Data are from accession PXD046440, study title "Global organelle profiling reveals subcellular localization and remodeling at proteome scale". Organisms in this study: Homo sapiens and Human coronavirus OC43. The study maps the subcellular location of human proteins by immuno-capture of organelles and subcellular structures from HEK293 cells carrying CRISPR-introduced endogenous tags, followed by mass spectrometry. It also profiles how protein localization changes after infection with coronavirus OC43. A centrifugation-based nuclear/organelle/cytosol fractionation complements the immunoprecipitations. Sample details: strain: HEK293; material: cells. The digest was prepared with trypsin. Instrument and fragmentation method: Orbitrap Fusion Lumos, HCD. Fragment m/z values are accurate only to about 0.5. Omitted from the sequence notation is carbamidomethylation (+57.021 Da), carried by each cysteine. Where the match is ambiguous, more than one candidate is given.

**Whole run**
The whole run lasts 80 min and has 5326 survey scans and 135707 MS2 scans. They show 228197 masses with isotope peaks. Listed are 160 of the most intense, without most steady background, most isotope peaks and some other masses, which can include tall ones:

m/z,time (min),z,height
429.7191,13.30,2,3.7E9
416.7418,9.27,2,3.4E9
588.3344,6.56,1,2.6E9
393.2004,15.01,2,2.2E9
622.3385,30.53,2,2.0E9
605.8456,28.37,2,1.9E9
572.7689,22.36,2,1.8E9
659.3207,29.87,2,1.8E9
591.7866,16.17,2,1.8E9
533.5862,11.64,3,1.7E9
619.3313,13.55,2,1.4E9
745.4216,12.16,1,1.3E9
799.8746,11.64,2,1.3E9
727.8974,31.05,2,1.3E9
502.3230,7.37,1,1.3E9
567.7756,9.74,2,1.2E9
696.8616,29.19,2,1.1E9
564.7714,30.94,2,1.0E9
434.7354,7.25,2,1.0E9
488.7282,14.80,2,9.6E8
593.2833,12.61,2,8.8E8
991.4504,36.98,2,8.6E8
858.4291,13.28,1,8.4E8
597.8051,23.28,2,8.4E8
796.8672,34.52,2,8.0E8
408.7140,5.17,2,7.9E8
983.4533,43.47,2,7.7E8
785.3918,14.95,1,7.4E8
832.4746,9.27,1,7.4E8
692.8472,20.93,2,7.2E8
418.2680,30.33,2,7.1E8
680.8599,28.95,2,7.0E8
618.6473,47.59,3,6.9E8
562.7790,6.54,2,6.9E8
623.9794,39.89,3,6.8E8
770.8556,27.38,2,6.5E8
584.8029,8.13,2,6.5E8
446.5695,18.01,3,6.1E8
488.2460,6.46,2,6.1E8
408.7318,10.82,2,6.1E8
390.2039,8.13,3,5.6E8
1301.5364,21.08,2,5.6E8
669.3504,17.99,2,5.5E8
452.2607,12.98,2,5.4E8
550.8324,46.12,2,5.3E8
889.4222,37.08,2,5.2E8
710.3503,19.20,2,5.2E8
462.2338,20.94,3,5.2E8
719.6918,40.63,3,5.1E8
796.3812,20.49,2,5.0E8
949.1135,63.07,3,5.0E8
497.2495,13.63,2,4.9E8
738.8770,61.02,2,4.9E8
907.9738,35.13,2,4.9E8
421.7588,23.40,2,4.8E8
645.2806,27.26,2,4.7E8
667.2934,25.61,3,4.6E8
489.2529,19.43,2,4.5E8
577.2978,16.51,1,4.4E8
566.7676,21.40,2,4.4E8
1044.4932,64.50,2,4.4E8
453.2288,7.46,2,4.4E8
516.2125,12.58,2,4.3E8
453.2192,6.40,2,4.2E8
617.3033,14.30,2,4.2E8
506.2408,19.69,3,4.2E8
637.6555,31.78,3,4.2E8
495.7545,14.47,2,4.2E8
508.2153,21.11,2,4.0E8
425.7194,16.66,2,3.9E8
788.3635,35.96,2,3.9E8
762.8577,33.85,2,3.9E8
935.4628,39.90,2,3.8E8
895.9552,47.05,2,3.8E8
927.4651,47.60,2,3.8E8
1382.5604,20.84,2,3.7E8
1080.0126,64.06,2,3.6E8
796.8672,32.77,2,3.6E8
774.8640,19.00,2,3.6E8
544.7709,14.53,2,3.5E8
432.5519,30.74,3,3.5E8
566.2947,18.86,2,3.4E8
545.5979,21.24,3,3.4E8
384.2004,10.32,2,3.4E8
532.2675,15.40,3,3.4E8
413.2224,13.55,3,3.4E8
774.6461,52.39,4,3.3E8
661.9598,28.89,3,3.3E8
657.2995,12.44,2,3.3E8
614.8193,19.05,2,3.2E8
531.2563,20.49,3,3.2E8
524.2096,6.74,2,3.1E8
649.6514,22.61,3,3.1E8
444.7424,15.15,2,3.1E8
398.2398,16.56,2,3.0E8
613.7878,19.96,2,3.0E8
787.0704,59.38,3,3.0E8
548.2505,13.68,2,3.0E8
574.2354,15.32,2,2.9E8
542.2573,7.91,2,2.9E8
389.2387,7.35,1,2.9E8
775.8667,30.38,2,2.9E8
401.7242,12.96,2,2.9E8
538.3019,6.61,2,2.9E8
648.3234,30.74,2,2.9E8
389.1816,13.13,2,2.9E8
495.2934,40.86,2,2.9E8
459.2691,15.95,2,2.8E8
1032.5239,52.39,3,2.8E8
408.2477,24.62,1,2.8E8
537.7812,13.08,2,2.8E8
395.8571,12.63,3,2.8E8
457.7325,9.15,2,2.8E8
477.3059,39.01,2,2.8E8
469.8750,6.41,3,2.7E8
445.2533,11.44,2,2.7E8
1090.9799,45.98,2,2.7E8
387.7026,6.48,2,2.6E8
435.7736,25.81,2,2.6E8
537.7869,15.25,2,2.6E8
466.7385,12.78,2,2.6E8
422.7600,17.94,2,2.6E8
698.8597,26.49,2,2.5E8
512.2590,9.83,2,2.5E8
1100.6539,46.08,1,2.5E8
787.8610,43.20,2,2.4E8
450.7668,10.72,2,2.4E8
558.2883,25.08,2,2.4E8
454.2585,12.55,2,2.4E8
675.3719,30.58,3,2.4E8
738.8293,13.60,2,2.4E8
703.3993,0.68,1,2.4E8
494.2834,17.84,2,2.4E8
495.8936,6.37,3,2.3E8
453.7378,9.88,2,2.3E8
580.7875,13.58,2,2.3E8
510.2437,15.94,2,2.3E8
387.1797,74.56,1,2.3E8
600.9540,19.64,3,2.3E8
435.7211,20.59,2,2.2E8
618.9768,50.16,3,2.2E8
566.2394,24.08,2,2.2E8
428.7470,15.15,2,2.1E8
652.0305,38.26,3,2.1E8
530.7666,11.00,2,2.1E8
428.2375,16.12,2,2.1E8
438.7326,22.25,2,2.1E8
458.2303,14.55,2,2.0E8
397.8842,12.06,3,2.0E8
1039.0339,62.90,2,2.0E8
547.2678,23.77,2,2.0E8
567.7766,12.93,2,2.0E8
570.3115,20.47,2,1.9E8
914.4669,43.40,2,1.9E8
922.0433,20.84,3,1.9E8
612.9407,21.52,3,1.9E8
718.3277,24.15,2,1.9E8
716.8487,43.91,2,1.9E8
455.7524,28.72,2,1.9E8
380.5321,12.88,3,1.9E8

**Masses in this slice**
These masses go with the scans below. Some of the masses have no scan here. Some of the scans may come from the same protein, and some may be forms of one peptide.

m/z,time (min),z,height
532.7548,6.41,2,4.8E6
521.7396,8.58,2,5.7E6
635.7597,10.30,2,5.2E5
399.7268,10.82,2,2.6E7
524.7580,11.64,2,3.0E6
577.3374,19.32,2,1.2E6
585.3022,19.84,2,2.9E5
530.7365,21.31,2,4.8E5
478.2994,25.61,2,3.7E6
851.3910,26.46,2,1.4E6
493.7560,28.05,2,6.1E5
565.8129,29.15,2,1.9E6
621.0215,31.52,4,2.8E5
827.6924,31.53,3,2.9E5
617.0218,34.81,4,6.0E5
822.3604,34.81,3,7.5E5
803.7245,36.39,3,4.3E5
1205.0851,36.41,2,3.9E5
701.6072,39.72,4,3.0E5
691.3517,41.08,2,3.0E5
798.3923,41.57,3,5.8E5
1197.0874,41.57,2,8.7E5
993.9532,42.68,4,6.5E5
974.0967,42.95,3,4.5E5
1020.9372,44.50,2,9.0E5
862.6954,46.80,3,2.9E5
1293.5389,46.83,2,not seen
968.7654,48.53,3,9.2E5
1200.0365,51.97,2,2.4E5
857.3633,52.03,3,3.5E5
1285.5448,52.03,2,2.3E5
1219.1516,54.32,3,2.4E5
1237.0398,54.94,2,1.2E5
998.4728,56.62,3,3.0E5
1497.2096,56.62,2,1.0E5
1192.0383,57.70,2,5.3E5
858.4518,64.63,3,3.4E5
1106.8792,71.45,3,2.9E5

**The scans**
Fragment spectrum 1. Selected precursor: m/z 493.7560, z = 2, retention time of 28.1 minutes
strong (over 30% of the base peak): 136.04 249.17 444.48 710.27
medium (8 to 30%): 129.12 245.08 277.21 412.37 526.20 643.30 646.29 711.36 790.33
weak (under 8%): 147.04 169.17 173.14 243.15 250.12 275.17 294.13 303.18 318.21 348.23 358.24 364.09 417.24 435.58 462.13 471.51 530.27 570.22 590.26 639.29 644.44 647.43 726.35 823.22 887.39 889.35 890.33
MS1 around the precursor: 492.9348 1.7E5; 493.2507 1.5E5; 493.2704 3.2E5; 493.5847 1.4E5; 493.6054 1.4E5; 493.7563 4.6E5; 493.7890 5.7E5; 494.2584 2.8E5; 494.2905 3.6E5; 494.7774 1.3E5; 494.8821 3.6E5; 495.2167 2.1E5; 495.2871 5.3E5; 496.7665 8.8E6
Fragment annotation: y1 +K 147.04; y2 +M[Oxidation] 294.13; y4 +TM 526.20; y5 +I 639.29; y6 +A 710.27; y7^2 +I 412.37; b2 +YI 277.21; b3 +A 348.23; y1-H2O 129.12; a2 249.17; y6 13C 711.36
Match: YIAITMM[Oxidation]K
Certainty: 85%
Could also be: YIAITM[Oxidation]MK - 10%

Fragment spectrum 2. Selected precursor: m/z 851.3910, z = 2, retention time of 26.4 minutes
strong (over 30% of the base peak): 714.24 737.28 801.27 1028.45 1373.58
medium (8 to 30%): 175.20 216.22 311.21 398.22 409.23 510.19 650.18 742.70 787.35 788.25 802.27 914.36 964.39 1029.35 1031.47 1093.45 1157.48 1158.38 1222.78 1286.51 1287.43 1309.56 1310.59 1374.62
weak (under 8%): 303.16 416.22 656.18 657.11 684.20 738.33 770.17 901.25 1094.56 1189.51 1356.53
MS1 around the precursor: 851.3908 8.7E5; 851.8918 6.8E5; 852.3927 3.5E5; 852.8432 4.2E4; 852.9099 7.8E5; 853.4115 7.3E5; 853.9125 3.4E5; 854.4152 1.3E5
Fragment annotation: y1 +R 175.20; y3 +SF 409.23; y4 +T 510.19; y6 +GM[Oxidation] 714.24; y7 +S 801.27; y8 +I 914.36; y9 +N 1028.45; y10 +E 1157.48; y11 +E 1286.51; y12 +S 1373.58; b4 416.22; b8 901.25; y12-NH3 1356.53; b3-H2O 311.21; b4-H2O 398.22; b6-H2O 656.18; b7-H2O 770.17; y7 13C 802.27; y9 13C 1029.35; y10 13C 1158.38; y11 13C 1287.43; y12 13C 1374.62
Match: LSQSEENISGM[Oxidation]TSFR
Certainty: 99%
Could also be: n/a

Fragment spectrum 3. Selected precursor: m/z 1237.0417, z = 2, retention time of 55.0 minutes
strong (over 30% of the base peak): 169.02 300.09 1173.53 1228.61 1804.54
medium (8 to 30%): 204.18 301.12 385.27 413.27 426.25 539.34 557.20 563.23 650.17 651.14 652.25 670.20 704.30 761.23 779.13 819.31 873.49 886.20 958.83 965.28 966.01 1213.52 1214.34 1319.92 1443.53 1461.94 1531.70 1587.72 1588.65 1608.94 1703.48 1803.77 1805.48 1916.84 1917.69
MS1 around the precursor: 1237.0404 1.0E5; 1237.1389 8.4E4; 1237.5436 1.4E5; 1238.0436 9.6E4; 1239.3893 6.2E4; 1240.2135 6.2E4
Fragment annotation: y5 563.23; y6 +S 650.17; y7 +E 779.13; y8 +W 965.28; y10 +TF 1213.52; y12 +TE 1443.53; y14 +GS 1587.72; y16 +TD 1803.77; y17 +L 1916.84; y17^2 958.83; b2 +PA 169.02; b3 +M 300.09; b4 +I 413.27; b6 +GS 557.20; b7 +L 670.20; b9 +TD 886.20; y7-H2O 761.23; b6-H2O 539.34; b7-H2O 652.25; a4 385.27; y6 13C 651.14; y17 13C 1917.69
Match: PAMIGSLTDGSTETFWESGDEDK
Certainty: 99%
Could also be: n/a

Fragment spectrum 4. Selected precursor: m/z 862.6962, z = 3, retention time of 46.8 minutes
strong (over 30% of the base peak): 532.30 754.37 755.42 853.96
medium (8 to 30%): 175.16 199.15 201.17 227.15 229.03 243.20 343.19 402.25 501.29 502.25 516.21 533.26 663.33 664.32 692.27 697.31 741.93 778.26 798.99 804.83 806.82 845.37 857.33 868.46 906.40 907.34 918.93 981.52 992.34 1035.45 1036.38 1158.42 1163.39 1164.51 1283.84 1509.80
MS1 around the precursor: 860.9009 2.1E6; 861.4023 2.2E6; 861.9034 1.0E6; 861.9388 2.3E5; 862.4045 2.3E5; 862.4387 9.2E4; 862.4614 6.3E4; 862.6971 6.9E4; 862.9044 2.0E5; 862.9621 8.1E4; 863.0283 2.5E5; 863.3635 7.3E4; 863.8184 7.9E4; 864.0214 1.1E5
Fragment annotation: y1 +R 175.16; y4 +PFL 532.30; y5 +M 663.33; y6 +D 778.26; y7 +Q 906.40; y8 +E 1035.45; y9 +Q 1163.39; y12^2 +ATM[Oxidation] 741.93; y13^2 +E 806.82; y15^2 +PQ 918.93; b2 +DI 229.03; b3 +N 343.19; y11-H2O^2 697.31; b10-NH3 1158.42; a2 201.17; y4 13C 533.26
Match: DINSCCPQEATM[Oxidation]QEQDMPFLR
Certainty: 99%
Could also be: n/a

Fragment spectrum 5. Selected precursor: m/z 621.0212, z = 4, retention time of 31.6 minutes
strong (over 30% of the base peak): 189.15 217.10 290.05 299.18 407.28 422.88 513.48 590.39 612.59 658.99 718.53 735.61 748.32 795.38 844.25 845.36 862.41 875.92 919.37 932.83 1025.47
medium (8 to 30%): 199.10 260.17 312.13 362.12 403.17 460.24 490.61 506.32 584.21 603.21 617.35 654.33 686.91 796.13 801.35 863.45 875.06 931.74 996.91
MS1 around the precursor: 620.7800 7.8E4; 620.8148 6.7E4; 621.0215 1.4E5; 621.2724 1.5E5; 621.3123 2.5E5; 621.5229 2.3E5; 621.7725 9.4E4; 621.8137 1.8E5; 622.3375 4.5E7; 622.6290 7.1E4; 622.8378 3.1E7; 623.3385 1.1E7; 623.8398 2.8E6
Fragment annotation: y5^2 362.12; y7 +PV 919.37; y7^2 460.24; y9^2 +PY 590.39; y10^2 +H 658.99; y13^2 +GES 795.38; y14^3 +C 584.21; y15^2 +L 931.74; y16^2 +E 996.91; b2 +DT 217.10; b2-H2O 199.10; a2 189.15; b3-H2O or y4^2 312.13
Match: DTICELCGESHPYPVTYHM[Oxidation]R
Certainty: 99%
Could also be: n/a

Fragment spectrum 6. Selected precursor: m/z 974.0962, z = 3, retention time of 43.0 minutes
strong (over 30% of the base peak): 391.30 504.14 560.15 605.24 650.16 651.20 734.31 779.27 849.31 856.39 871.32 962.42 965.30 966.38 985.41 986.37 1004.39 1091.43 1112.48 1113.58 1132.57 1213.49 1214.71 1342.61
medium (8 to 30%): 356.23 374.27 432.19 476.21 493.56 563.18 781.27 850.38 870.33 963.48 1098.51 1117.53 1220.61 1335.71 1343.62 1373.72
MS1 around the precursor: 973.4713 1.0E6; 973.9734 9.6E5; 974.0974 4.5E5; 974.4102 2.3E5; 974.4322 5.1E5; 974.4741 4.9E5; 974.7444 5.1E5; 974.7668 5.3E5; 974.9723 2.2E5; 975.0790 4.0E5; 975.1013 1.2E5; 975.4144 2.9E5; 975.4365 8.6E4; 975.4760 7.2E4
Relative to scan 3, this peptide measures about 447.20 Da heavier. The peaks in common include scan 3's y5, y6, y7, y8 and y10. Shifted by that mass: scan 3's b6 to 1004.39 (b10 here), b7 to 1117.53 (b11 here).
Fragment annotation: y3 +EDK 391.30; y5 +GD 563.18; y6 +S 650.16; y7 +E 779.27; y8 +W 965.30; y9 +F 1112.48; y10 +T 1213.49; y11 +E 1342.61; b4 432.19; b10 1004.39; b11 +L 1117.53; b7^2 or y3-NH3 374.27; b16-H2O^2 or b16-NH3^2 781.27; y6 13C 651.20; y8 13C 966.38; y9 13C 1113.58; y11 13C 1343.62
Match: TSSRPAM[Oxidation]IGSLTDGSTETFWESGDEDK
Certainty: 90%
Could also be: n/a

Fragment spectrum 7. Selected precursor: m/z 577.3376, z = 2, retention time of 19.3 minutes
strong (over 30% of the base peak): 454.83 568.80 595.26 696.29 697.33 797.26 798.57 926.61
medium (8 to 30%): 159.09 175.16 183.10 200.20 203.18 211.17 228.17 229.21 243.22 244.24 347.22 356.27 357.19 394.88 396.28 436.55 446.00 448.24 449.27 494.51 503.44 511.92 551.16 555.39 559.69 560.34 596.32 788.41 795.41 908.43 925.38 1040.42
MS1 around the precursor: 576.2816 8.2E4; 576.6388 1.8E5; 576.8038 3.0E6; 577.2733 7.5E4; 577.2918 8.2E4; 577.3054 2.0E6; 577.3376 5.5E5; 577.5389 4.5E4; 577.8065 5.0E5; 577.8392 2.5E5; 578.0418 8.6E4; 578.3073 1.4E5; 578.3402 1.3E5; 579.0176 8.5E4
Fragment annotation: y1 +R 175.16; b5 595.26; b7 +VT 795.41; y2-H2O 244.24; b4-H2O 448.24; a2 228.17; prec-H2O^2 568.80
Match: RVLPEVTPSR
Certainty: 90%
Could also be: n/a

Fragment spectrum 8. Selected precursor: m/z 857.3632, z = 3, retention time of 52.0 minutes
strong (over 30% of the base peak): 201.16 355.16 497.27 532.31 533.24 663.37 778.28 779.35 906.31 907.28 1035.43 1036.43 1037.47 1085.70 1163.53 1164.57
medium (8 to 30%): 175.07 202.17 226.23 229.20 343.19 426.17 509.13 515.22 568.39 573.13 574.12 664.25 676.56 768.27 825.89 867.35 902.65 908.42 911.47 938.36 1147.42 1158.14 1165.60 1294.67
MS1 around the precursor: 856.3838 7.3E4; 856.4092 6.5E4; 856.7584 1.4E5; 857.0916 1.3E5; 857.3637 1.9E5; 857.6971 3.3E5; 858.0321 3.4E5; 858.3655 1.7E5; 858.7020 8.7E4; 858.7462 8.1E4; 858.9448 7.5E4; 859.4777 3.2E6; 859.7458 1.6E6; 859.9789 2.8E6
Relative to scan 4, the neutral mass is about 16.00 Da lighter. Recurring here: scan 4's b3, y1, y4, y5, y6, y7, y8 and y9.
Fragment annotation: y1 +R 175.07; y4 +PFL 532.31; y5 +M 663.37; y6 +D 778.28; y7 +Q 906.31; y8 +E 1035.43; y9 +Q 1163.53; y10 +M 1294.67; b2 +DI 229.20; b3 +N 343.19; b13^2 768.27; y4-NH3 515.22; b5-NH3 573.13; a2 201.16; y4 13C 533.24; y5 13C 664.25
Match: DINSCCPQEATMQEQDMPFLR
Certainty: 99%
Could also be: n/a

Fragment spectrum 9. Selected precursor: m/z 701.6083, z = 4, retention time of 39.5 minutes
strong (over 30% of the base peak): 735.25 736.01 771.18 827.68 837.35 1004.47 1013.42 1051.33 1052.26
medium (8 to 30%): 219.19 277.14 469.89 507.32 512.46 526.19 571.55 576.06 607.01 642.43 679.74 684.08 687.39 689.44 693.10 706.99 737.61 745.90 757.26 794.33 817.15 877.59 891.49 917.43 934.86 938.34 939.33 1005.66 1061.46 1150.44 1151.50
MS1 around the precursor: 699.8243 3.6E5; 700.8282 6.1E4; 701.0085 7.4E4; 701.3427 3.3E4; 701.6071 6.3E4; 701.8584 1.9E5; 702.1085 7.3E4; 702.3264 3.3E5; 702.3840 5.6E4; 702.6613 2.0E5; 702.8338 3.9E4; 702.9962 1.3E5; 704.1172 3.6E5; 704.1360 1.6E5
Fragment annotation: y6 794.33; y8 +PL 1004.47; y10^2 +AH 607.01; y11^2 +A 642.43; y12^2 +E 706.99; y13^2 +G 735.25; y14^2 +A 771.18; y15^2 +I 827.68; b8 938.34; b8^2 469.89; b9 +I 1051.33; b10 +V 1150.44; b13-H2O^2 687.39; b17-H2O^2 891.49; b4 or b9^2 526.19; b8 13C 939.33
Match: VCEHPLSDIVIAGEAAHPLPHTFHR
Certainty: 99%
Could also be: n/a

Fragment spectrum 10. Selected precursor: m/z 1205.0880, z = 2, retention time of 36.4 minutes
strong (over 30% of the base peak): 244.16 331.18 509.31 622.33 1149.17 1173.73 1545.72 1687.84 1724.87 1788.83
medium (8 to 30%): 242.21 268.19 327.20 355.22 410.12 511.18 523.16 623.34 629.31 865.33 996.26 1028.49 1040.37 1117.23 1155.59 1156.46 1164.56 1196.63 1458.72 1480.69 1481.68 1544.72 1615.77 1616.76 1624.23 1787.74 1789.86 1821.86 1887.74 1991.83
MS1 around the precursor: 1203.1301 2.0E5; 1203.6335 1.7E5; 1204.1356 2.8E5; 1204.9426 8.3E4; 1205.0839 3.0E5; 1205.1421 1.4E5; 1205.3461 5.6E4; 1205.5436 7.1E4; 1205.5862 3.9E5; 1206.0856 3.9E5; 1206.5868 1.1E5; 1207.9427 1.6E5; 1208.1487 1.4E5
Fragment annotation: y2 +PK 244.16; y3 +S 331.18; y7 629.31; y10 +M[Oxidation]TY 1040.37; y11 +D 1155.59; y15 1544.72; y16 +A 1615.77; y18 +TA 1787.74; y21^2 +PAV 1028.49; b3 +IPG 268.19; b4 +S 355.22; b6 +PA 523.16; b7 +V 622.33; b10 +TAA 865.33; a4 327.20; y11 13C 1156.46
Match: IPGSPAVTAASSNTDM[Oxidation]TYGGLASPK
Certainty: 90%
Could also be: n/a

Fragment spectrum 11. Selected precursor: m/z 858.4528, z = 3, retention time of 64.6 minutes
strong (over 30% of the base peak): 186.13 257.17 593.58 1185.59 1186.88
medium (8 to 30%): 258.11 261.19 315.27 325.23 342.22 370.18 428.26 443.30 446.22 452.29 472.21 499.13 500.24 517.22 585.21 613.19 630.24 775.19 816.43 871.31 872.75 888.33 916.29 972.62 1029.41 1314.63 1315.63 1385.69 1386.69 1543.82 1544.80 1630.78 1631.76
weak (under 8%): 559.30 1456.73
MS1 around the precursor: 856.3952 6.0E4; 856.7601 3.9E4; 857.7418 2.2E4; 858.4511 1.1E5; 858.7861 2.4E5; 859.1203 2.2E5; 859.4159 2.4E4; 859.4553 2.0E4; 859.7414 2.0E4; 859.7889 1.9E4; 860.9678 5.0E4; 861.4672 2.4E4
Fragment annotation: y3 +PAK 315.27; y4 +H 452.29; y6 +CY 775.19; y7 +L 888.33; y10 +PSI 1185.59; y10^2 593.58; y11 +E 1314.63; y12 +A 1385.69; y13 +A 1456.73; y14 +S 1543.82; y15 +S 1630.78; y16^2 +L 872.75; y17^2 +S 916.29; y18^2 +L 972.62; y19^2 +L 1029.41; b2 +AN 186.13; b3 +A 257.17; b4 +L 370.18; b5 +F 517.22; b11^2 559.30; y7-NH3 871.31; b5-NH3 500.24; a4 342.22; b13^2 or b6 630.24; y11 13C 1315.63; y15 13C 1631.76
Match: ANALFLLSLSSAAEPSILCYHPAK
Certainty: 99%
Could also be: n/a

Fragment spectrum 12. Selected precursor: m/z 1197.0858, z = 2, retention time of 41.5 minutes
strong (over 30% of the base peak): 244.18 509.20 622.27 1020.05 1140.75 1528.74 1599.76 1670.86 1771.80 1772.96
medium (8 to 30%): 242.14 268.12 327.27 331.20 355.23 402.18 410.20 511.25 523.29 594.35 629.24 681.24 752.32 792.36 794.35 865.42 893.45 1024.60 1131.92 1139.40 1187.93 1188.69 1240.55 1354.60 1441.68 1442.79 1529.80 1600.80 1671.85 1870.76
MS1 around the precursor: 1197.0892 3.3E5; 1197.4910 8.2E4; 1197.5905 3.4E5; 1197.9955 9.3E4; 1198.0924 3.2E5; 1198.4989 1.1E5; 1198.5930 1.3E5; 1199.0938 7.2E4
Against scan 10, this peptide measures about 16.00 Da lighter. Recurring here: scan 10's b3, b4, b6, b7, b10, y2, y3 and y7. Shifted by that mass: that scan's y10 to 1024.60, y11 to 1139.40, y15 to 1528.74, y16 to 1599.76, y18 to 1771.80.
Fragment annotation: y2 +PK 244.18; y3 +S 331.20; y4 +A 402.18; y7 +GGL 629.24; y8 +Y 792.36; y9 +T 893.45; y10 +M 1024.60; y11 +D 1139.40; y12 +T 1240.55; y13 +N 1354.60; y14 +S 1441.68; y15 +S 1528.74; y16 +A 1599.76; y17 +A 1670.86; y18 +T 1771.80; y19 +V 1870.76; y21^2 +PA 1020.05; y24^2 +PGS 1140.75; b3 +IPG 268.12; b4 +S 355.23; b6 +PA 523.29; b7 +V 622.27; b9 +TA 794.35; b10 +A 865.42; a4 327.27; a7 594.35; prec-H2O^2 1187.93; y14 13C 1442.79; y15 13C 1529.80; y16 13C 1600.80; y17 13C 1671.85; y18 13C 1772.96
Match: IPGSPAVTAASSNTDMTYGGLASPK
Certainty: 99%
Could also be: n/a

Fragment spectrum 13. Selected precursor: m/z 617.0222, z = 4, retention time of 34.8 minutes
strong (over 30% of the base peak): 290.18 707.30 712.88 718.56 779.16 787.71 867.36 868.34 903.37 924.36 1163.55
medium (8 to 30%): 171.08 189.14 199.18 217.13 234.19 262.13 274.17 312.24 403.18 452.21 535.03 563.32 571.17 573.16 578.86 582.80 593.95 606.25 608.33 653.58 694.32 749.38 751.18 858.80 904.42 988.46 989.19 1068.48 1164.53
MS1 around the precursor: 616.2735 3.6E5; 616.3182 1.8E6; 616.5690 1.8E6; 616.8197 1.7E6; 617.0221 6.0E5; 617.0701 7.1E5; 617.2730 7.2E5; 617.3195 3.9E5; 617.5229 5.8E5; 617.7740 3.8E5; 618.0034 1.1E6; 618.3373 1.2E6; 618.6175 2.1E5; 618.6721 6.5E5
Against scan 5, the neutral mass is about 16.00 Da lighter. Recurring here: that scan's b2. Shifted by that mass, divided by the ion's charge: scan 5's y7 to 903.37, y7^2 to 452.21, y13^2 to 787.71, y14^3 to 578.86, y16^2 to 988.46.
Fragment annotation: y4 606.25; y5 +T 707.30; y7 +PV 903.37; y7^2 452.21; y9 +PY 1163.55; y11^2 +SH 694.32; y13^2 +GE 787.71; y14^2 +C 867.36; y14^3 578.86; y15^2 +L 924.36; y16^2 +E 988.46; y17^2 +C 1068.48; y17^3 712.88; b2 +DT 217.13; b2-H2O 199.18; b3-H2O 312.24; a2 189.14; y7 13C 904.42; y9 13C 1164.53
Match: DTICELCGESHPYPVTYHMR
Certainty: 99%
Could also be: n/a

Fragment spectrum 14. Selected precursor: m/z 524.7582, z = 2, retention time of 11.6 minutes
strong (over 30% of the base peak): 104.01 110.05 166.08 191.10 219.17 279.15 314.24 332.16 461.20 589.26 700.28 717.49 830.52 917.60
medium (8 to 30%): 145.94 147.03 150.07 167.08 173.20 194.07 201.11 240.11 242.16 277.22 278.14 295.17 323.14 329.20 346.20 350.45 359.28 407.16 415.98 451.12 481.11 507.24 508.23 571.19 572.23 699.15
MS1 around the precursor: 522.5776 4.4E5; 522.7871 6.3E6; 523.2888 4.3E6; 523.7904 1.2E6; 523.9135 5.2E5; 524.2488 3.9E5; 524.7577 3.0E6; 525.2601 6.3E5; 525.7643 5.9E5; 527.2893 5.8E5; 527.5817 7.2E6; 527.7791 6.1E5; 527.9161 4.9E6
Fragment annotation: y3 +QAK 346.20; y4 +D 461.20; y5 +Q 589.26; y5^2 295.17; y6 +Q 717.49; y6^2 359.28; y7 +L 830.52; y7^2 415.98; y8 +S 917.60; b2 +MS 219.17; b3 +L 332.16; y3-NH3 329.20; y6-H2O^2 350.45; b3-H2O 314.24; a2 191.10; b2-H2O or y2-NH3 201.11; b5-NH3 or y5-H2O 571.19
Match: MSLQQDQAK
Certainty: 99%
Could also be: n/a

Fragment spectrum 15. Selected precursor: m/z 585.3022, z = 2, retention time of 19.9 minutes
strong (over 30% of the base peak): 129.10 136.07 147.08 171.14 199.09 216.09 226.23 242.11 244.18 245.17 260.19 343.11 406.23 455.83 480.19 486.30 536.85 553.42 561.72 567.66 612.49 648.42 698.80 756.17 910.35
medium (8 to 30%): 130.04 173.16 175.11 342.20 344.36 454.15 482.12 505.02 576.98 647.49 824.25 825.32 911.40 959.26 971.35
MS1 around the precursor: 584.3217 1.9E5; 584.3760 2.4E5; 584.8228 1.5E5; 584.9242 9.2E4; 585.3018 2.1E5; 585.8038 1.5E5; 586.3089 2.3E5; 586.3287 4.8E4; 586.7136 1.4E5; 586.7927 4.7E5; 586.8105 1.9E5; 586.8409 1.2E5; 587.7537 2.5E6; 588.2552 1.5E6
Fragment annotation: y1 +K 147.08; y2 +I 260.19; y7 824.25; y8 +M[Oxidation] 971.35; y8^2 486.30; y9^2 +T 536.85; b2 +PT 199.09; b8 910.35; b8^2 455.83; y1-H2O 129.10; y2-H2O 242.11; a2 171.14; y3-NH3 or b6^2 342.20; b8 13C 911.40
Match: PTM[Oxidation]EAHQVIK
Certainty: 99%
Could also be: n/a

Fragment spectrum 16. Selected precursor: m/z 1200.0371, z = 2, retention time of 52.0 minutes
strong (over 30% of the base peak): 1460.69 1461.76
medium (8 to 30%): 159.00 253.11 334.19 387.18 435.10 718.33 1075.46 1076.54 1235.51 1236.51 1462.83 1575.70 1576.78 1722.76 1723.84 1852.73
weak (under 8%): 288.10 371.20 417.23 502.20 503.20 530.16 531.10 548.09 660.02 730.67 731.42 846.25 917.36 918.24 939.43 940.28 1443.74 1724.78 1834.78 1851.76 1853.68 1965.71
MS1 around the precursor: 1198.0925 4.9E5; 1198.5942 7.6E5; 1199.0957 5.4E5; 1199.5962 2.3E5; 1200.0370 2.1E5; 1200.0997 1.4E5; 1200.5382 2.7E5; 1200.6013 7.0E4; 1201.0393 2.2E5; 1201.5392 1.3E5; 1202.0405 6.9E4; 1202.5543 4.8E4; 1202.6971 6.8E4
Fragment annotation: y2 +LR 288.10; y3 +V 387.18; y4 +D 502.20; y6 +SE 718.33; y7 +Q 846.25; y8 +A 917.36; y10 +GT 1075.46; y11 +C 1235.51; y13 +PQ 1460.69; y13^2 730.67; y14 +D 1575.70; y15 +F 1722.76; y16 +E 1851.76; b2 +WM[Oxidation] 334.19; b3 +T 435.10; b4 +I 548.09; b7 +EFD 939.43; y13-NH3 1443.74; y16-NH3 1834.78; b3-H2O 417.23; b4-H2O 530.16; b4-NH3 531.10; y10 13C 1076.54
Match: WM[Oxidation]TIEFDPQCGTAQSEDVLR
Certainty: 99%
Could also be: n/a

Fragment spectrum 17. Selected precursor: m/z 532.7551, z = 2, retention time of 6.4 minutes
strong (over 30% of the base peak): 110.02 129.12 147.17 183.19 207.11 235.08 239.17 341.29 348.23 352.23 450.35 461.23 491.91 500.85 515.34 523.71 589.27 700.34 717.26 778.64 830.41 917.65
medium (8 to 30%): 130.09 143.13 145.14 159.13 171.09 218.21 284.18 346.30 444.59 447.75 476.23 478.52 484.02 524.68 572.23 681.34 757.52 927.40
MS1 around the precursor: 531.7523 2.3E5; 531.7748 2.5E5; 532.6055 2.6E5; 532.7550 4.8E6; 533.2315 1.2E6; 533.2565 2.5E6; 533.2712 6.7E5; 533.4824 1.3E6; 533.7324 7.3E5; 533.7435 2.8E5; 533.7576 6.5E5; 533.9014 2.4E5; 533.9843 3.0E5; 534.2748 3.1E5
Against scan 14, this peptide measures about 15.99 Da heavier. Shared peaks include scan 14's y3, y4, y5, y6, y7 and y8. Shifted by that mass: scan 14's b2 to 235.08, b3 to 348.23.
Fragment annotation: y1 +K 147.17; y2 +A 218.21; y3 +Q 346.30; y4 +D 461.23; y5 +Q 589.27; y6 +Q 717.26; y7 +L 830.41; y8 +S 917.65; b2 +M[Oxidation]S 235.08; b3 +L 348.23; b4 +Q 476.23; y1-H2O 129.12; y5-NH3 572.23; a2 207.11; prec-H2O^2 523.71
Match: M[Oxidation]SLQQDQAK
Certainty: 99%
Could also be: n/a

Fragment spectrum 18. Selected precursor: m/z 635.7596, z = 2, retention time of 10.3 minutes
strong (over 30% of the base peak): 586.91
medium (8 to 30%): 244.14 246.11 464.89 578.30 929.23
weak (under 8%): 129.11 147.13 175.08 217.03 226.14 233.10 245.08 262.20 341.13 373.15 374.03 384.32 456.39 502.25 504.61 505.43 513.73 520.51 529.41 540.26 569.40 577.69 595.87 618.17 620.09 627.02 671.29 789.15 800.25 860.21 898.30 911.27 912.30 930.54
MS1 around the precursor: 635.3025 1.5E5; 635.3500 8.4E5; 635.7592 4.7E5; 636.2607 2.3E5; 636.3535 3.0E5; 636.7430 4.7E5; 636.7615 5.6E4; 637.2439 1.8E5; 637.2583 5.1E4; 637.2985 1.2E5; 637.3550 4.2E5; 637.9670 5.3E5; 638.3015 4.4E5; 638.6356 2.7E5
Fragment annotation: y1 +K 147.13; y2 +P 244.14; y7 898.30; y9^2 +EQ 578.30; b3 +DEQ 373.15; b4 +E 502.25; b6 +MR 789.15; b7 +A 860.21; y1-H2O 129.11; y2-H2O 226.14; y4-H3PO4 384.32; y5-H3PO4 540.26; y6-H3PO4 671.29; y7-H3PO4 800.25; y8-H3PO4^2 464.89; y9-H3PO4^2 529.41; b8-H3PO4 929.23; a2 217.03; prec-H3PO4^2 586.91
Match: DEQEMRAS[Phospho]PK
Certainty: 98%
Could also be: n/a

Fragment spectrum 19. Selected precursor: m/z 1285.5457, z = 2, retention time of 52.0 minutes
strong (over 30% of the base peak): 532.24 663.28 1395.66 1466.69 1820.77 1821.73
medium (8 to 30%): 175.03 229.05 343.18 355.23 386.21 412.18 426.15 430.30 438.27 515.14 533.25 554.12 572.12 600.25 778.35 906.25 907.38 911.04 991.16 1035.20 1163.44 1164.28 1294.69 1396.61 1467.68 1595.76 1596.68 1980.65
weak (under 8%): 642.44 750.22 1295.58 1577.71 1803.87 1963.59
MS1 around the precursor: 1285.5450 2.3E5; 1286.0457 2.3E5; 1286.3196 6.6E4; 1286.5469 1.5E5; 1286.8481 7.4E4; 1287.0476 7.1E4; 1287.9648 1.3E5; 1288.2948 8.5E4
The same neutral mass as scan 8, at another charge and at about the same time. Shared peaks include that scan's y1, y4, y5, y6, y7, y8, y9 and y10.
Fragment annotation: y1 +R 175.03; y4 +PFL 532.24; y5 +M 663.28; y6 +D 778.35; y7 +Q 906.25; y8 +E 1035.20; y9 +Q 1163.44; y10 +M 1294.69; y11 +T 1395.66; y12 +A 1466.69; y13 +E 1595.76; y15 +PQ 1820.77; y15^2 911.04; y16 +C 1980.65; y16^2 991.16; b2 +DI 229.05; b3 +N 343.18; b4 +S 430.30; b6 +CC 750.22; y4-NH3 515.14; y13-H2O 1577.71; y15-NH3 1803.87; y16-NH3 1963.59; b4-H2O 412.18; b5-H2O 572.12; y4 13C 533.25; y7 13C 907.38; y9 13C 1164.28; y10 13C 1295.58; y11 13C 1396.61; y12 13C 1467.68; y13 13C 1596.68; y15 13C 1821.73
Match: DINSCCPQEATMQEQDMPFLR
Certainty: 99%
Could also be: n/a

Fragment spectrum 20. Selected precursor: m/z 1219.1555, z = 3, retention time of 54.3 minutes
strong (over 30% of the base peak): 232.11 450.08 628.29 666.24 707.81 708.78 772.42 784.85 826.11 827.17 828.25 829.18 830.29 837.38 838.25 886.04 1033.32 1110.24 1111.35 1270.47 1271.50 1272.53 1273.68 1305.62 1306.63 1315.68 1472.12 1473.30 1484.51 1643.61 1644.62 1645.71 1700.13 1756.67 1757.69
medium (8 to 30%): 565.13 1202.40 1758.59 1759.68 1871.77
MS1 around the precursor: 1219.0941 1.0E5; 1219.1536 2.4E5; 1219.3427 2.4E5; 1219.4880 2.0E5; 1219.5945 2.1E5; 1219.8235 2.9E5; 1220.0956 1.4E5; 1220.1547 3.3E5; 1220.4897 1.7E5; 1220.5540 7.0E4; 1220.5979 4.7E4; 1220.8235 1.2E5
Fragment annotation: y3 +CDR 450.08; y4 +D 565.13; y5 +T 666.24; y6 +C 826.11; y9 +GNL 1110.24; y10 +C 1270.47; y13 +CNV 1643.61; y14 +L 1756.67; b15^2 837.38; b9-H2O 1111.35; a2 232.11; a17 1871.77; y13 13C 1644.62; y14 13C 1757.69
Match: QMPMCDNHDDGETAAIILCNVCGNLCTDCDR
Certainty: 90%
Could also be: n/a

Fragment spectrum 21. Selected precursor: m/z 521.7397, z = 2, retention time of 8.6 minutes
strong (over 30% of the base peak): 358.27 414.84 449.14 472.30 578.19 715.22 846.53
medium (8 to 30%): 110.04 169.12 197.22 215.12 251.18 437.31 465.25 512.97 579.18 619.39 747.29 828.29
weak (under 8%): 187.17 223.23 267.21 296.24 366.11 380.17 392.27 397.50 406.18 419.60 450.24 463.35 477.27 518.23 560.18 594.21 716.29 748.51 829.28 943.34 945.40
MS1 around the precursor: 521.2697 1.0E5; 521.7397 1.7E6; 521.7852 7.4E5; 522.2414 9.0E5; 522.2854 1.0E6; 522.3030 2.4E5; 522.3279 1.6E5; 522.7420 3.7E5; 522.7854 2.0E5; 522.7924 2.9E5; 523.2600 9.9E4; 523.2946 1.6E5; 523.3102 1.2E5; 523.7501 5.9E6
Fragment annotation: y3 +CGR 392.27; y4 +G 449.14; y5 +E 578.19; y6 +H 715.22; y6^2 358.27; y7 +L 828.29; y7^2 414.84; y8 +D 943.34; y8^2 472.30; b4 465.25; b5 +E 594.21; y5-H2O 560.18; a2 187.17; a4 437.31; b2 or y2-NH3 215.12; prec-H2O^2 512.97; H immonium 110.04; y4 13C 450.24; y5 13C 579.18; y6 13C 716.29; y7 13C 829.28
Match: VDLHEGCGR
Certainty: 99%
Could also be: n/a

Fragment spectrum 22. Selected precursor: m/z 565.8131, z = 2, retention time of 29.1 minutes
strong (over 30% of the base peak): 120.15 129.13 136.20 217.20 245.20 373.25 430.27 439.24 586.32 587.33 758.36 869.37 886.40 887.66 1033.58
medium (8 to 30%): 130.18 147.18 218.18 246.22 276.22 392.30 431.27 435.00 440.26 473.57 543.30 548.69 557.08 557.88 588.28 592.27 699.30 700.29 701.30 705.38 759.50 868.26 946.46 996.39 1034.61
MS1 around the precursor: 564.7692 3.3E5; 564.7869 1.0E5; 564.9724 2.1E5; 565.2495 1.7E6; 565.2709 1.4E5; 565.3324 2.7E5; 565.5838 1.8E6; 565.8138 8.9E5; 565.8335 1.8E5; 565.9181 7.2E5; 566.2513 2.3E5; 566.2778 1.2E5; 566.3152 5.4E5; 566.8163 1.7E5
Fragment annotation: y1 +K 147.18; y4 +PSV 430.27; y5 +L 543.30; y7 +SQ 758.36; y8 +Q 886.40; y9 +F 1033.58; b2 +PF 245.20; b3 +Q 373.25; y1-H2O 129.13; y8-H2O^2 435.00; a2 217.20; prec-H2O^2 557.08; F immonium 120.15; y4 13C 431.27; y7 13C 759.50; y9 13C 1034.61
Match: PFQSQLPSVK
Certainty: 99%
Could also be: n/a

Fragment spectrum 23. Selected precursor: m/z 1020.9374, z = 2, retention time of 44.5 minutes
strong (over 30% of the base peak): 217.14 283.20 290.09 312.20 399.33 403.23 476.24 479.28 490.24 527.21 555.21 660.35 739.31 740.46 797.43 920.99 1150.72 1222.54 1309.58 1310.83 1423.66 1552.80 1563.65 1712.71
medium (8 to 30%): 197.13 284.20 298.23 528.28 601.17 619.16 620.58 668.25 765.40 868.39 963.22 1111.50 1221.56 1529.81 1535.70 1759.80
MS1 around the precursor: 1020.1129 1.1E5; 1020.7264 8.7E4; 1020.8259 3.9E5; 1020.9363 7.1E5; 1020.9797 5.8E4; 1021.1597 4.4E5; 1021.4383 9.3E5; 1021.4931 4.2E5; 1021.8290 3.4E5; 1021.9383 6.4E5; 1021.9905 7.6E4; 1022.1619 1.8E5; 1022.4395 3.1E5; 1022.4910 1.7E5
Compared with scan 13, this peptide measures about 424.20 Da lighter. The peaks in common include scan 13's b2. Moved by the same mass: scan 13's y5 to 283.20 (y2 here), y7 to 479.28 (y4 here), y9 to 739.31 (y6 here).
Fragment annotation: y2 +TY 283.20; y4 +PV 479.28; y6 +PY 739.31; y11 1309.58; y16^2 963.22; b2 +DT 217.14; b4 +IC 490.24; b5 +E 619.16; b3-H2O 312.20; b5-H2O 601.17
Match: DTICELCGESHPYPVTY
Certainty: 99%
Could also be: n/a

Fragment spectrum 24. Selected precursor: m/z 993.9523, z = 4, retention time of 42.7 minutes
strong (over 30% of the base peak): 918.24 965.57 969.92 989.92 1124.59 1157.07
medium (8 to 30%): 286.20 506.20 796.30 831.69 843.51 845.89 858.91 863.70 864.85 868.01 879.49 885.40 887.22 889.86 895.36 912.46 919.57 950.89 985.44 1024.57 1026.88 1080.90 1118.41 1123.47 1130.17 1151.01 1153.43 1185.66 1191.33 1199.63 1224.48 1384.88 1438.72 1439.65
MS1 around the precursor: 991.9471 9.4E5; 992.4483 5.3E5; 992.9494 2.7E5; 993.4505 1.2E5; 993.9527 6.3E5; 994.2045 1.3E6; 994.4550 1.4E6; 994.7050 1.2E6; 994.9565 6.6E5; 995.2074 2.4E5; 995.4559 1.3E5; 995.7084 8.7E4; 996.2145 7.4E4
Fragment annotation: y7 796.30; y8 +V 895.36; y9 +E 1024.57; y10 +V 1123.47; y13 +SEV 1438.72; y22^3 831.69; y23^3 +S[Phospho] 887.22; y24^3 +P 919.57; y30^3 1124.59; y32^3 +SP 1185.66; b5 506.20; b22^2 1199.63; b23^3 +H 845.89; b26^3 +SEV 950.89; b28^3 +VE 1026.88; b3-H2O 286.20; a11 or y30-H2O^3 1118.41; prec-H3PO4^4 969.92; y13 13C 1439.65
Match: DSTDSPGSENRAPS[Phospho]PHVVQENLHSEVVEVCTSSTLK
Certainty: 50%
Could also be: DSTDSPGS[Phospho]ENRAPSPHVVQENLHSEVVEVCTSSTLK - 10%; DSTDS[Phospho]PGSENRAPSPHVVQENLHSEVVEVCTSSTLK - 10%

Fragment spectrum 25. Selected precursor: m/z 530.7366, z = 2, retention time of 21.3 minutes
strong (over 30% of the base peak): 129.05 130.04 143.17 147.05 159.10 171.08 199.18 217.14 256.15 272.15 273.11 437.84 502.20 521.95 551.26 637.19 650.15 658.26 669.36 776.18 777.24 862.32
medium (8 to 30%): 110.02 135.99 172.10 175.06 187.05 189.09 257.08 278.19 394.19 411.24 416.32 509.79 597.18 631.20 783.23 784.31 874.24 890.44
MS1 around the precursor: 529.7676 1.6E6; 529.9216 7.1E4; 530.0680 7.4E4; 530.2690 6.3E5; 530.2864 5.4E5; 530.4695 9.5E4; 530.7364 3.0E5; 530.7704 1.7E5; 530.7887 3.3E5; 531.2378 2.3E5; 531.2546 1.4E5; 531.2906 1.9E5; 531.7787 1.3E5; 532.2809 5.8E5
Fragment annotation: y1 +K 147.05; y2 +M 278.19; y4 +WW 650.15; y5^2 +H 394.19; y6 +S 874.24; y6^2 437.84; y7^2 +E 502.20; b2 +GE 187.05; b4 +SH 411.24; b5 +W 597.18; b6 +W 783.23; y1-H2O 129.05; prec-H2O^2 521.95; H immonium 110.02
Match: GESHWWMK
Certainty: 99%
Could also be: n/a

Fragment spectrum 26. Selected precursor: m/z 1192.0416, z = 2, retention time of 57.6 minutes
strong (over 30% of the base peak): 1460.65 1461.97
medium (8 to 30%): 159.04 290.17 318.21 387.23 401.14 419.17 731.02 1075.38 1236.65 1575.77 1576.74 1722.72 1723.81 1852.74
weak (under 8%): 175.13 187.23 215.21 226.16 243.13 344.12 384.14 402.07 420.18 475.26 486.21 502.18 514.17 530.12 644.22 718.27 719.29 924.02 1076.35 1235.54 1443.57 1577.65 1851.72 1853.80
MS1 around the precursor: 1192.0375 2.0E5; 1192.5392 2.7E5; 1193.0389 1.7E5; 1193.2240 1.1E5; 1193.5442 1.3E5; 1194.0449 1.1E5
Against scan 16, the neutral mass is about 15.99 Da lighter. Shared peaks include scan 16's y6, y10, y11, y13, y13^2, y14, y15 and y16. Moved by the same mass: that scan's b2 to 318.21, b3 to 419.17.
Fragment annotation: y1 +R 175.13; y3 +VL 387.23; y4 +D 502.18; y6 +SE 718.27; y10 1075.38; y11 +C 1235.54; y13 +PQ 1460.65; y13^2 731.02; y14 +D 1575.77; y15 +F 1722.72; y16 +E 1851.72; b2 +WM 318.21; b3 +T 419.17; y13-NH3 1443.57; b3-H2O 401.14; b4-H2O 514.17; b5-NH3 644.22; a2 290.17; b3 13C 420.18; y6 13C 719.29; y10 13C 1076.35
Match: WMTIEFDPQCGTAQSEDVLR
Certainty: 99%
Could also be: n/a

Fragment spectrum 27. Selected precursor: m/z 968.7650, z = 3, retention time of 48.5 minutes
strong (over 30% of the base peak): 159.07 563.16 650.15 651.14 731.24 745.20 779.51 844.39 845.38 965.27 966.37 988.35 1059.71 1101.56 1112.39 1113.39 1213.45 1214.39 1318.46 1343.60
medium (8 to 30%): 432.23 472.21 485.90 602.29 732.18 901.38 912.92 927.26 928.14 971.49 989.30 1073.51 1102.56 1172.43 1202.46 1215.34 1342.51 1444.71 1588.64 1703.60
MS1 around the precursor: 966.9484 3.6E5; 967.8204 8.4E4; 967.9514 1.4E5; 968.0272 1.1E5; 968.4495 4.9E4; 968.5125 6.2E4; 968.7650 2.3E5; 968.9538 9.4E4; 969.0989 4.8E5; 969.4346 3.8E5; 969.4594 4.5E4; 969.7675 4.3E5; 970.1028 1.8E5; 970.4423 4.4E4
Relative to scan 6, the neutral mass is about 15.99 Da lighter. The peaks in common include that scan's b4, y5, y6, y8, y9, y10 and y11. Shifted by that mass: that scan's b10 to 988.35, b11 to 1101.56.
Fragment annotation: y5 563.16; y6 +S 650.15; y8 +WE 965.27; y9 +F 1112.39; y10 +T 1213.45; y11 +E 1342.51; b4 432.23; b8 844.39; b9 +G 901.38; b10 +S 988.35; b11 +L 1101.56; b12 +T 1202.46; b12^2 602.29; b10-NH3 971.49; b10-H2O^2 485.90; b15-NH3 1444.71; a11 1073.51; b7 or b15^2 731.24; W immonium 159.07; b10 13C 989.30; b11 13C 1102.56
Match: TSSRPAMIGSLTDGSTETFWESGDEDK
Certainty: 99%
Could also be: n/a

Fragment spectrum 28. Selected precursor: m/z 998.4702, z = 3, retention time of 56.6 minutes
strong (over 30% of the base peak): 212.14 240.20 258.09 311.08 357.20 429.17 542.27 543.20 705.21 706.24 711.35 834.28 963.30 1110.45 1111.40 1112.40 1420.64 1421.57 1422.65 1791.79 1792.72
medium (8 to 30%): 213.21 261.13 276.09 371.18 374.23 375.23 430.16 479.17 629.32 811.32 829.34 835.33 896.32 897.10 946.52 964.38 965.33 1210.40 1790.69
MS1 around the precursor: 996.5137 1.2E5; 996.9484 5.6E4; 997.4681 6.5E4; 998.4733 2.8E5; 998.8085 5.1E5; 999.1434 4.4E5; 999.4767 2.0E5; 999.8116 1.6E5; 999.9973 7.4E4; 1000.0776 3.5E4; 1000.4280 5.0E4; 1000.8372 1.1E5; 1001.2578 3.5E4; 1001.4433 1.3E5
Fragment annotation: y4 479.17; y4^2 240.20; y6 +PE 705.21; y7 +E 834.28; y8 +E 963.30; y9 +F 1110.45; y12 +PNV 1420.64; y16 1790.69; y16^2 896.32; y17^2 +T 946.52; b3 +STS 276.09; y2-NH3 261.13; y3-H2O 374.23; b3-H2O 258.09; b4-H2O 357.20; y6 13C 706.24; y7 13C 835.33; y8 13C 964.38
Match: STSVPAPYISVTPDASPNVFEEPESNMK
Certainty: 90%
Could also be: n/a

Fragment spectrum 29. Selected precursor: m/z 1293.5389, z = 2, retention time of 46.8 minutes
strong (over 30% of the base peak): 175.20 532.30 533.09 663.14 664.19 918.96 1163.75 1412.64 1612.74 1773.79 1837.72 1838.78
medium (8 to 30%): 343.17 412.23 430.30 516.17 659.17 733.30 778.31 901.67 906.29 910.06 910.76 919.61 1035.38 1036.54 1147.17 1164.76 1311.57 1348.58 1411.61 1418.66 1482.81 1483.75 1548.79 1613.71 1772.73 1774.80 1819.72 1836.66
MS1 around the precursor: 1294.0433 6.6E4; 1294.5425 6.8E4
Same neutral mass as scan 4, in a different charge state and at about the same time. Shared peaks include scan 4's y1, y4, y5, y6, y7, y8, y9 and y15^2.
Fragment annotation: y1 +R 175.20; y4 +PFL 532.30; y5 +M 663.14; y6 +D 778.31; y7 +Q 906.29; y8 +E 1035.38; y9 +Q 1163.75; y11 +TM[Oxidation] 1411.61; y12 +A 1482.81; y15 +PQE 1836.66; y15^2 918.96; b3 +DIN 343.17; b4 +S 430.30; y15-NH3 1819.72; y15-H2O^2 910.06; b4-H2O 412.23; b6-NH3 733.30; y8 13C 1036.54; y9 13C 1164.76; y12 13C 1483.75
Match: DINSCCPQEATM[Oxidation]QEQDMPFLR
Certainty: 99%
Could also be: n/a

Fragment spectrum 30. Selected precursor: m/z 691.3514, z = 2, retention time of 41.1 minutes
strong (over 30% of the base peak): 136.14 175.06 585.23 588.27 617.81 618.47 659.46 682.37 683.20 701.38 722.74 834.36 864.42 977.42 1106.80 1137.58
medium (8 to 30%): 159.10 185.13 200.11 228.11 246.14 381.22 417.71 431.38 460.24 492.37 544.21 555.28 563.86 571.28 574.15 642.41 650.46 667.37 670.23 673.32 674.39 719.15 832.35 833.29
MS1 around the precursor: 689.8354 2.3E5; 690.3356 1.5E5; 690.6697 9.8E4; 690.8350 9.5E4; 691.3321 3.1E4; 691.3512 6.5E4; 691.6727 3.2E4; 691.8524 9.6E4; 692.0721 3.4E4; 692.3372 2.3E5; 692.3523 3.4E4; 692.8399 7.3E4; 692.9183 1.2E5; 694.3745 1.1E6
Fragment annotation: y1 +R 175.06; y2 +A 246.14; y4 +TL 460.24; y5 +Q 588.27; y6 +L 701.38; y7 +Y 864.42; y8 +L 977.42; y9 +C 1137.58; y10^2 +P 617.81; y2-H2O 228.11; y5-NH3 571.28; prec-H2O^2 682.37; Y immonium 136.14
Match: M[Oxidation]PCLYLQTLAR
Certainty: 99%
Could also be: n/a

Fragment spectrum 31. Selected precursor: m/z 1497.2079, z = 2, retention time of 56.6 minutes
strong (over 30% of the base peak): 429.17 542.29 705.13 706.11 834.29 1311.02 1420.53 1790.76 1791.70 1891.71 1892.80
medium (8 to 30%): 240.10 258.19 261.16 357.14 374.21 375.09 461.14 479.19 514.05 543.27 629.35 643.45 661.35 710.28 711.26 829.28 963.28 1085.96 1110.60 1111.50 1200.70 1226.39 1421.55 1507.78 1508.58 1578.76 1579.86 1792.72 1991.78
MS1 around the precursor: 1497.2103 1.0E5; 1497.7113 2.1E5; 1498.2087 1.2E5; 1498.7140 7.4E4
Same neutral mass as scan 28, at another charge and at about the same time. Recurring here: that scan's y4, y6, y7, y8, y12 and y16.
Fragment annotation: y4 479.19; y6 +PE 705.13; y7 +E 834.29; y8 +E 963.28; y12 1420.53; y13 +S 1507.78; y14 +A 1578.76; y16 +PD 1790.76; y17 +T 1891.71; y22^2 1226.39; y3-H2O 374.21; y4-H2O 461.14; b4-H2O 357.14; y6 13C 706.11; y12 13C 1421.55; y13 13C 1508.58; y14 13C 1579.86
Match: STSVPAPYISVTPDASPNVFEEPESNMK
Certainty: 90%
Could also be: n/a

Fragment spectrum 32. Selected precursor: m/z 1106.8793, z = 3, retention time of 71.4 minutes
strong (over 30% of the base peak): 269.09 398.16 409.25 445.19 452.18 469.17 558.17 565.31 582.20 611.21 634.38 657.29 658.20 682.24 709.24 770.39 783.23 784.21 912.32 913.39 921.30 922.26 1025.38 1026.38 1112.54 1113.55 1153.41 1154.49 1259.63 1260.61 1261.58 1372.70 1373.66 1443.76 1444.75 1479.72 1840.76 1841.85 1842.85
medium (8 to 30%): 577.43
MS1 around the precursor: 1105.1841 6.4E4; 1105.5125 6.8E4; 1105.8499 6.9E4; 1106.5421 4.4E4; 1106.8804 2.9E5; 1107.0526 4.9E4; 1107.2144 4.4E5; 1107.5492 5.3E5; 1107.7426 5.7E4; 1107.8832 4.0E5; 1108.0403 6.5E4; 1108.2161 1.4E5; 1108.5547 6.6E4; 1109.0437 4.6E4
Fragment annotation: y3 +YVK 409.25; y5 +SD 611.21; y6 +A 682.24; y7 +T 783.23; y8 +E 912.32; y9 +L 1025.38; y10 +S 1112.54; y12 +LF 1372.70; y13 +A 1443.76; y17 1840.76; y17^2 921.30; b7 709.24; b11 1153.41; b11^2 577.43; y11 or b24-H2O^2 1259.63; y8 13C 913.39; y10 13C 1113.55; y12 13C 1373.66; y13 13C 1444.75
Match: FSGSSGWPTM[Oxidation]VLVLPGNEALFSLETASDYVK
Certainty: 90%
Could also be: n/a

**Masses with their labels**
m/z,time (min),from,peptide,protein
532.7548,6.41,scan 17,M[Oxidation]SLQQDQAK,MYCBP2
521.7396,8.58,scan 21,VDLHEGCGR,MYCBP2
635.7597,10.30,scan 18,DEQEMRAS[Phospho]PK,MYCBP2
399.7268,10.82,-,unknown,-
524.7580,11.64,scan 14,MSLQQDQAK,MYCBP2
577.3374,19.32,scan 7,RVLPEVTPSR,MYCBP2
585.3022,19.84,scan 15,PTM[Oxidation]EAHQVIK,MYCBP2
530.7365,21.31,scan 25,GESHWWMK,MYCBP2
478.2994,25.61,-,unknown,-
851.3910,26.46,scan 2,LSQSEENISGM[Oxidation]TSFR,MYCBP2
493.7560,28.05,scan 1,YIAITMM[Oxidation]K (site uncertain),MYCBP2
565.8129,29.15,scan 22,PFQSQLPSVK,MYCBP2
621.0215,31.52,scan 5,DTICELCGESHPYPVTYHM[Oxidation]R,MYCBP2
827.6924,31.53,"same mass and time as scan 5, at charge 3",DTICELCGESHPYPVTYHM[Oxidation]R,MYCBP2
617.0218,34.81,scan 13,DTICELCGESHPYPVTYHMR,MYCBP2
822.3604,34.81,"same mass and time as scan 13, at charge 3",DTICELCGESHPYPVTYHMR,MYCBP2
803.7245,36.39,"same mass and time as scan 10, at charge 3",IPGSPAVTAASSNTDM[Oxidation]TYGGLASPK,MYCBP2
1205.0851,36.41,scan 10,IPGSPAVTAASSNTDM[Oxidation]TYGGLASPK,MYCBP2
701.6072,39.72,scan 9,VCEHPLSDIVIAGEAAHPLPHTFHR,MYCBP2
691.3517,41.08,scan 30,M[Oxidation]PCLYLQTLAR,MYCBP2
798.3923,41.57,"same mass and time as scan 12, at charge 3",IPGSPAVTAASSNTDMTYGGLASPK,MYCBP2
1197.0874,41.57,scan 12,IPGSPAVTAASSNTDMTYGGLASPK,MYCBP2
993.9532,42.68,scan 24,DSTDSPGSENRAPS[Phospho]PHVVQENLHSEVVEVCTSSTLK (only a guess),"MYCBP2, if the peptide is right"
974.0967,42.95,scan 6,TSSRPAM[Oxidation]IGSLTDGSTETFWESGDEDK,MYCBP2
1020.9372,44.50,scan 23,DTICELCGESHPYPVTY,MYCBP2
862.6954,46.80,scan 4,DINSCCPQEATM[Oxidation]QEQDMPFLR,MYCBP2
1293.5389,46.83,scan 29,DINSCCPQEATM[Oxidation]QEQDMPFLR,MYCBP2
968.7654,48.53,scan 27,TSSRPAMIGSLTDGSTETFWESGDEDK,MYCBP2
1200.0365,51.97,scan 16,WM[Oxidation]TIEFDPQCGTAQSEDVLR,MYCBP2
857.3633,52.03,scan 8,DINSCCPQEATMQEQDMPFLR,MYCBP2
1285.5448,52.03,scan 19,DINSCCPQEATMQEQDMPFLR,MYCBP2
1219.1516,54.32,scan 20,QMPMCDNHDDGETAAIILCNVCGNLCTDCDR,MYCBP2
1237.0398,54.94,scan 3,PAMIGSLTDGSTETFWESGDEDK,MYCBP2
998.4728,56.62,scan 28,STSVPAPYISVTPDASPNVFEEPESNMK,MYCBP2
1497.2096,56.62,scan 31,STSVPAPYISVTPDASPNVFEEPESNMK,MYCBP2
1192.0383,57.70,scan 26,WMTIEFDPQCGTAQSEDVLR,MYCBP2
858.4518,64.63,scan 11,ANALFLLSLSSAAEPSILCYHPAK,MYCBP2
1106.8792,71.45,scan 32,FSGSSGWPTM[Oxidation]VLVLPGNEALFSLETASDYVK,MYCBP2

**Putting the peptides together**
- Scans 1, 2, 3, 4, 5, 6, 7, 8, 9, 10, 11, 12, 13, 14, 15, 16, 17, 18, 19, 20, 21, 22, 23, 25, 26, 27, 28, 29, 30, 31 and 32: 22 peptides of E3 ubiquitin-protein ligase MYCBP2 (MYCBP2, O75592). These scans cover residues 1645-1659, 2047-2066, 2099-2129, 2318-2326, 2331-2355, 2370-2377, 2565-2585, 2978-2987, 3238-3257, 3336-3379, 3390-3400, 3424-3451, 3631-3655, 3750-3776, 4064-4073, 4157-4164, 4257-4287 and 4312-4320 of its 4678 residues. Scan 24 may belong here too.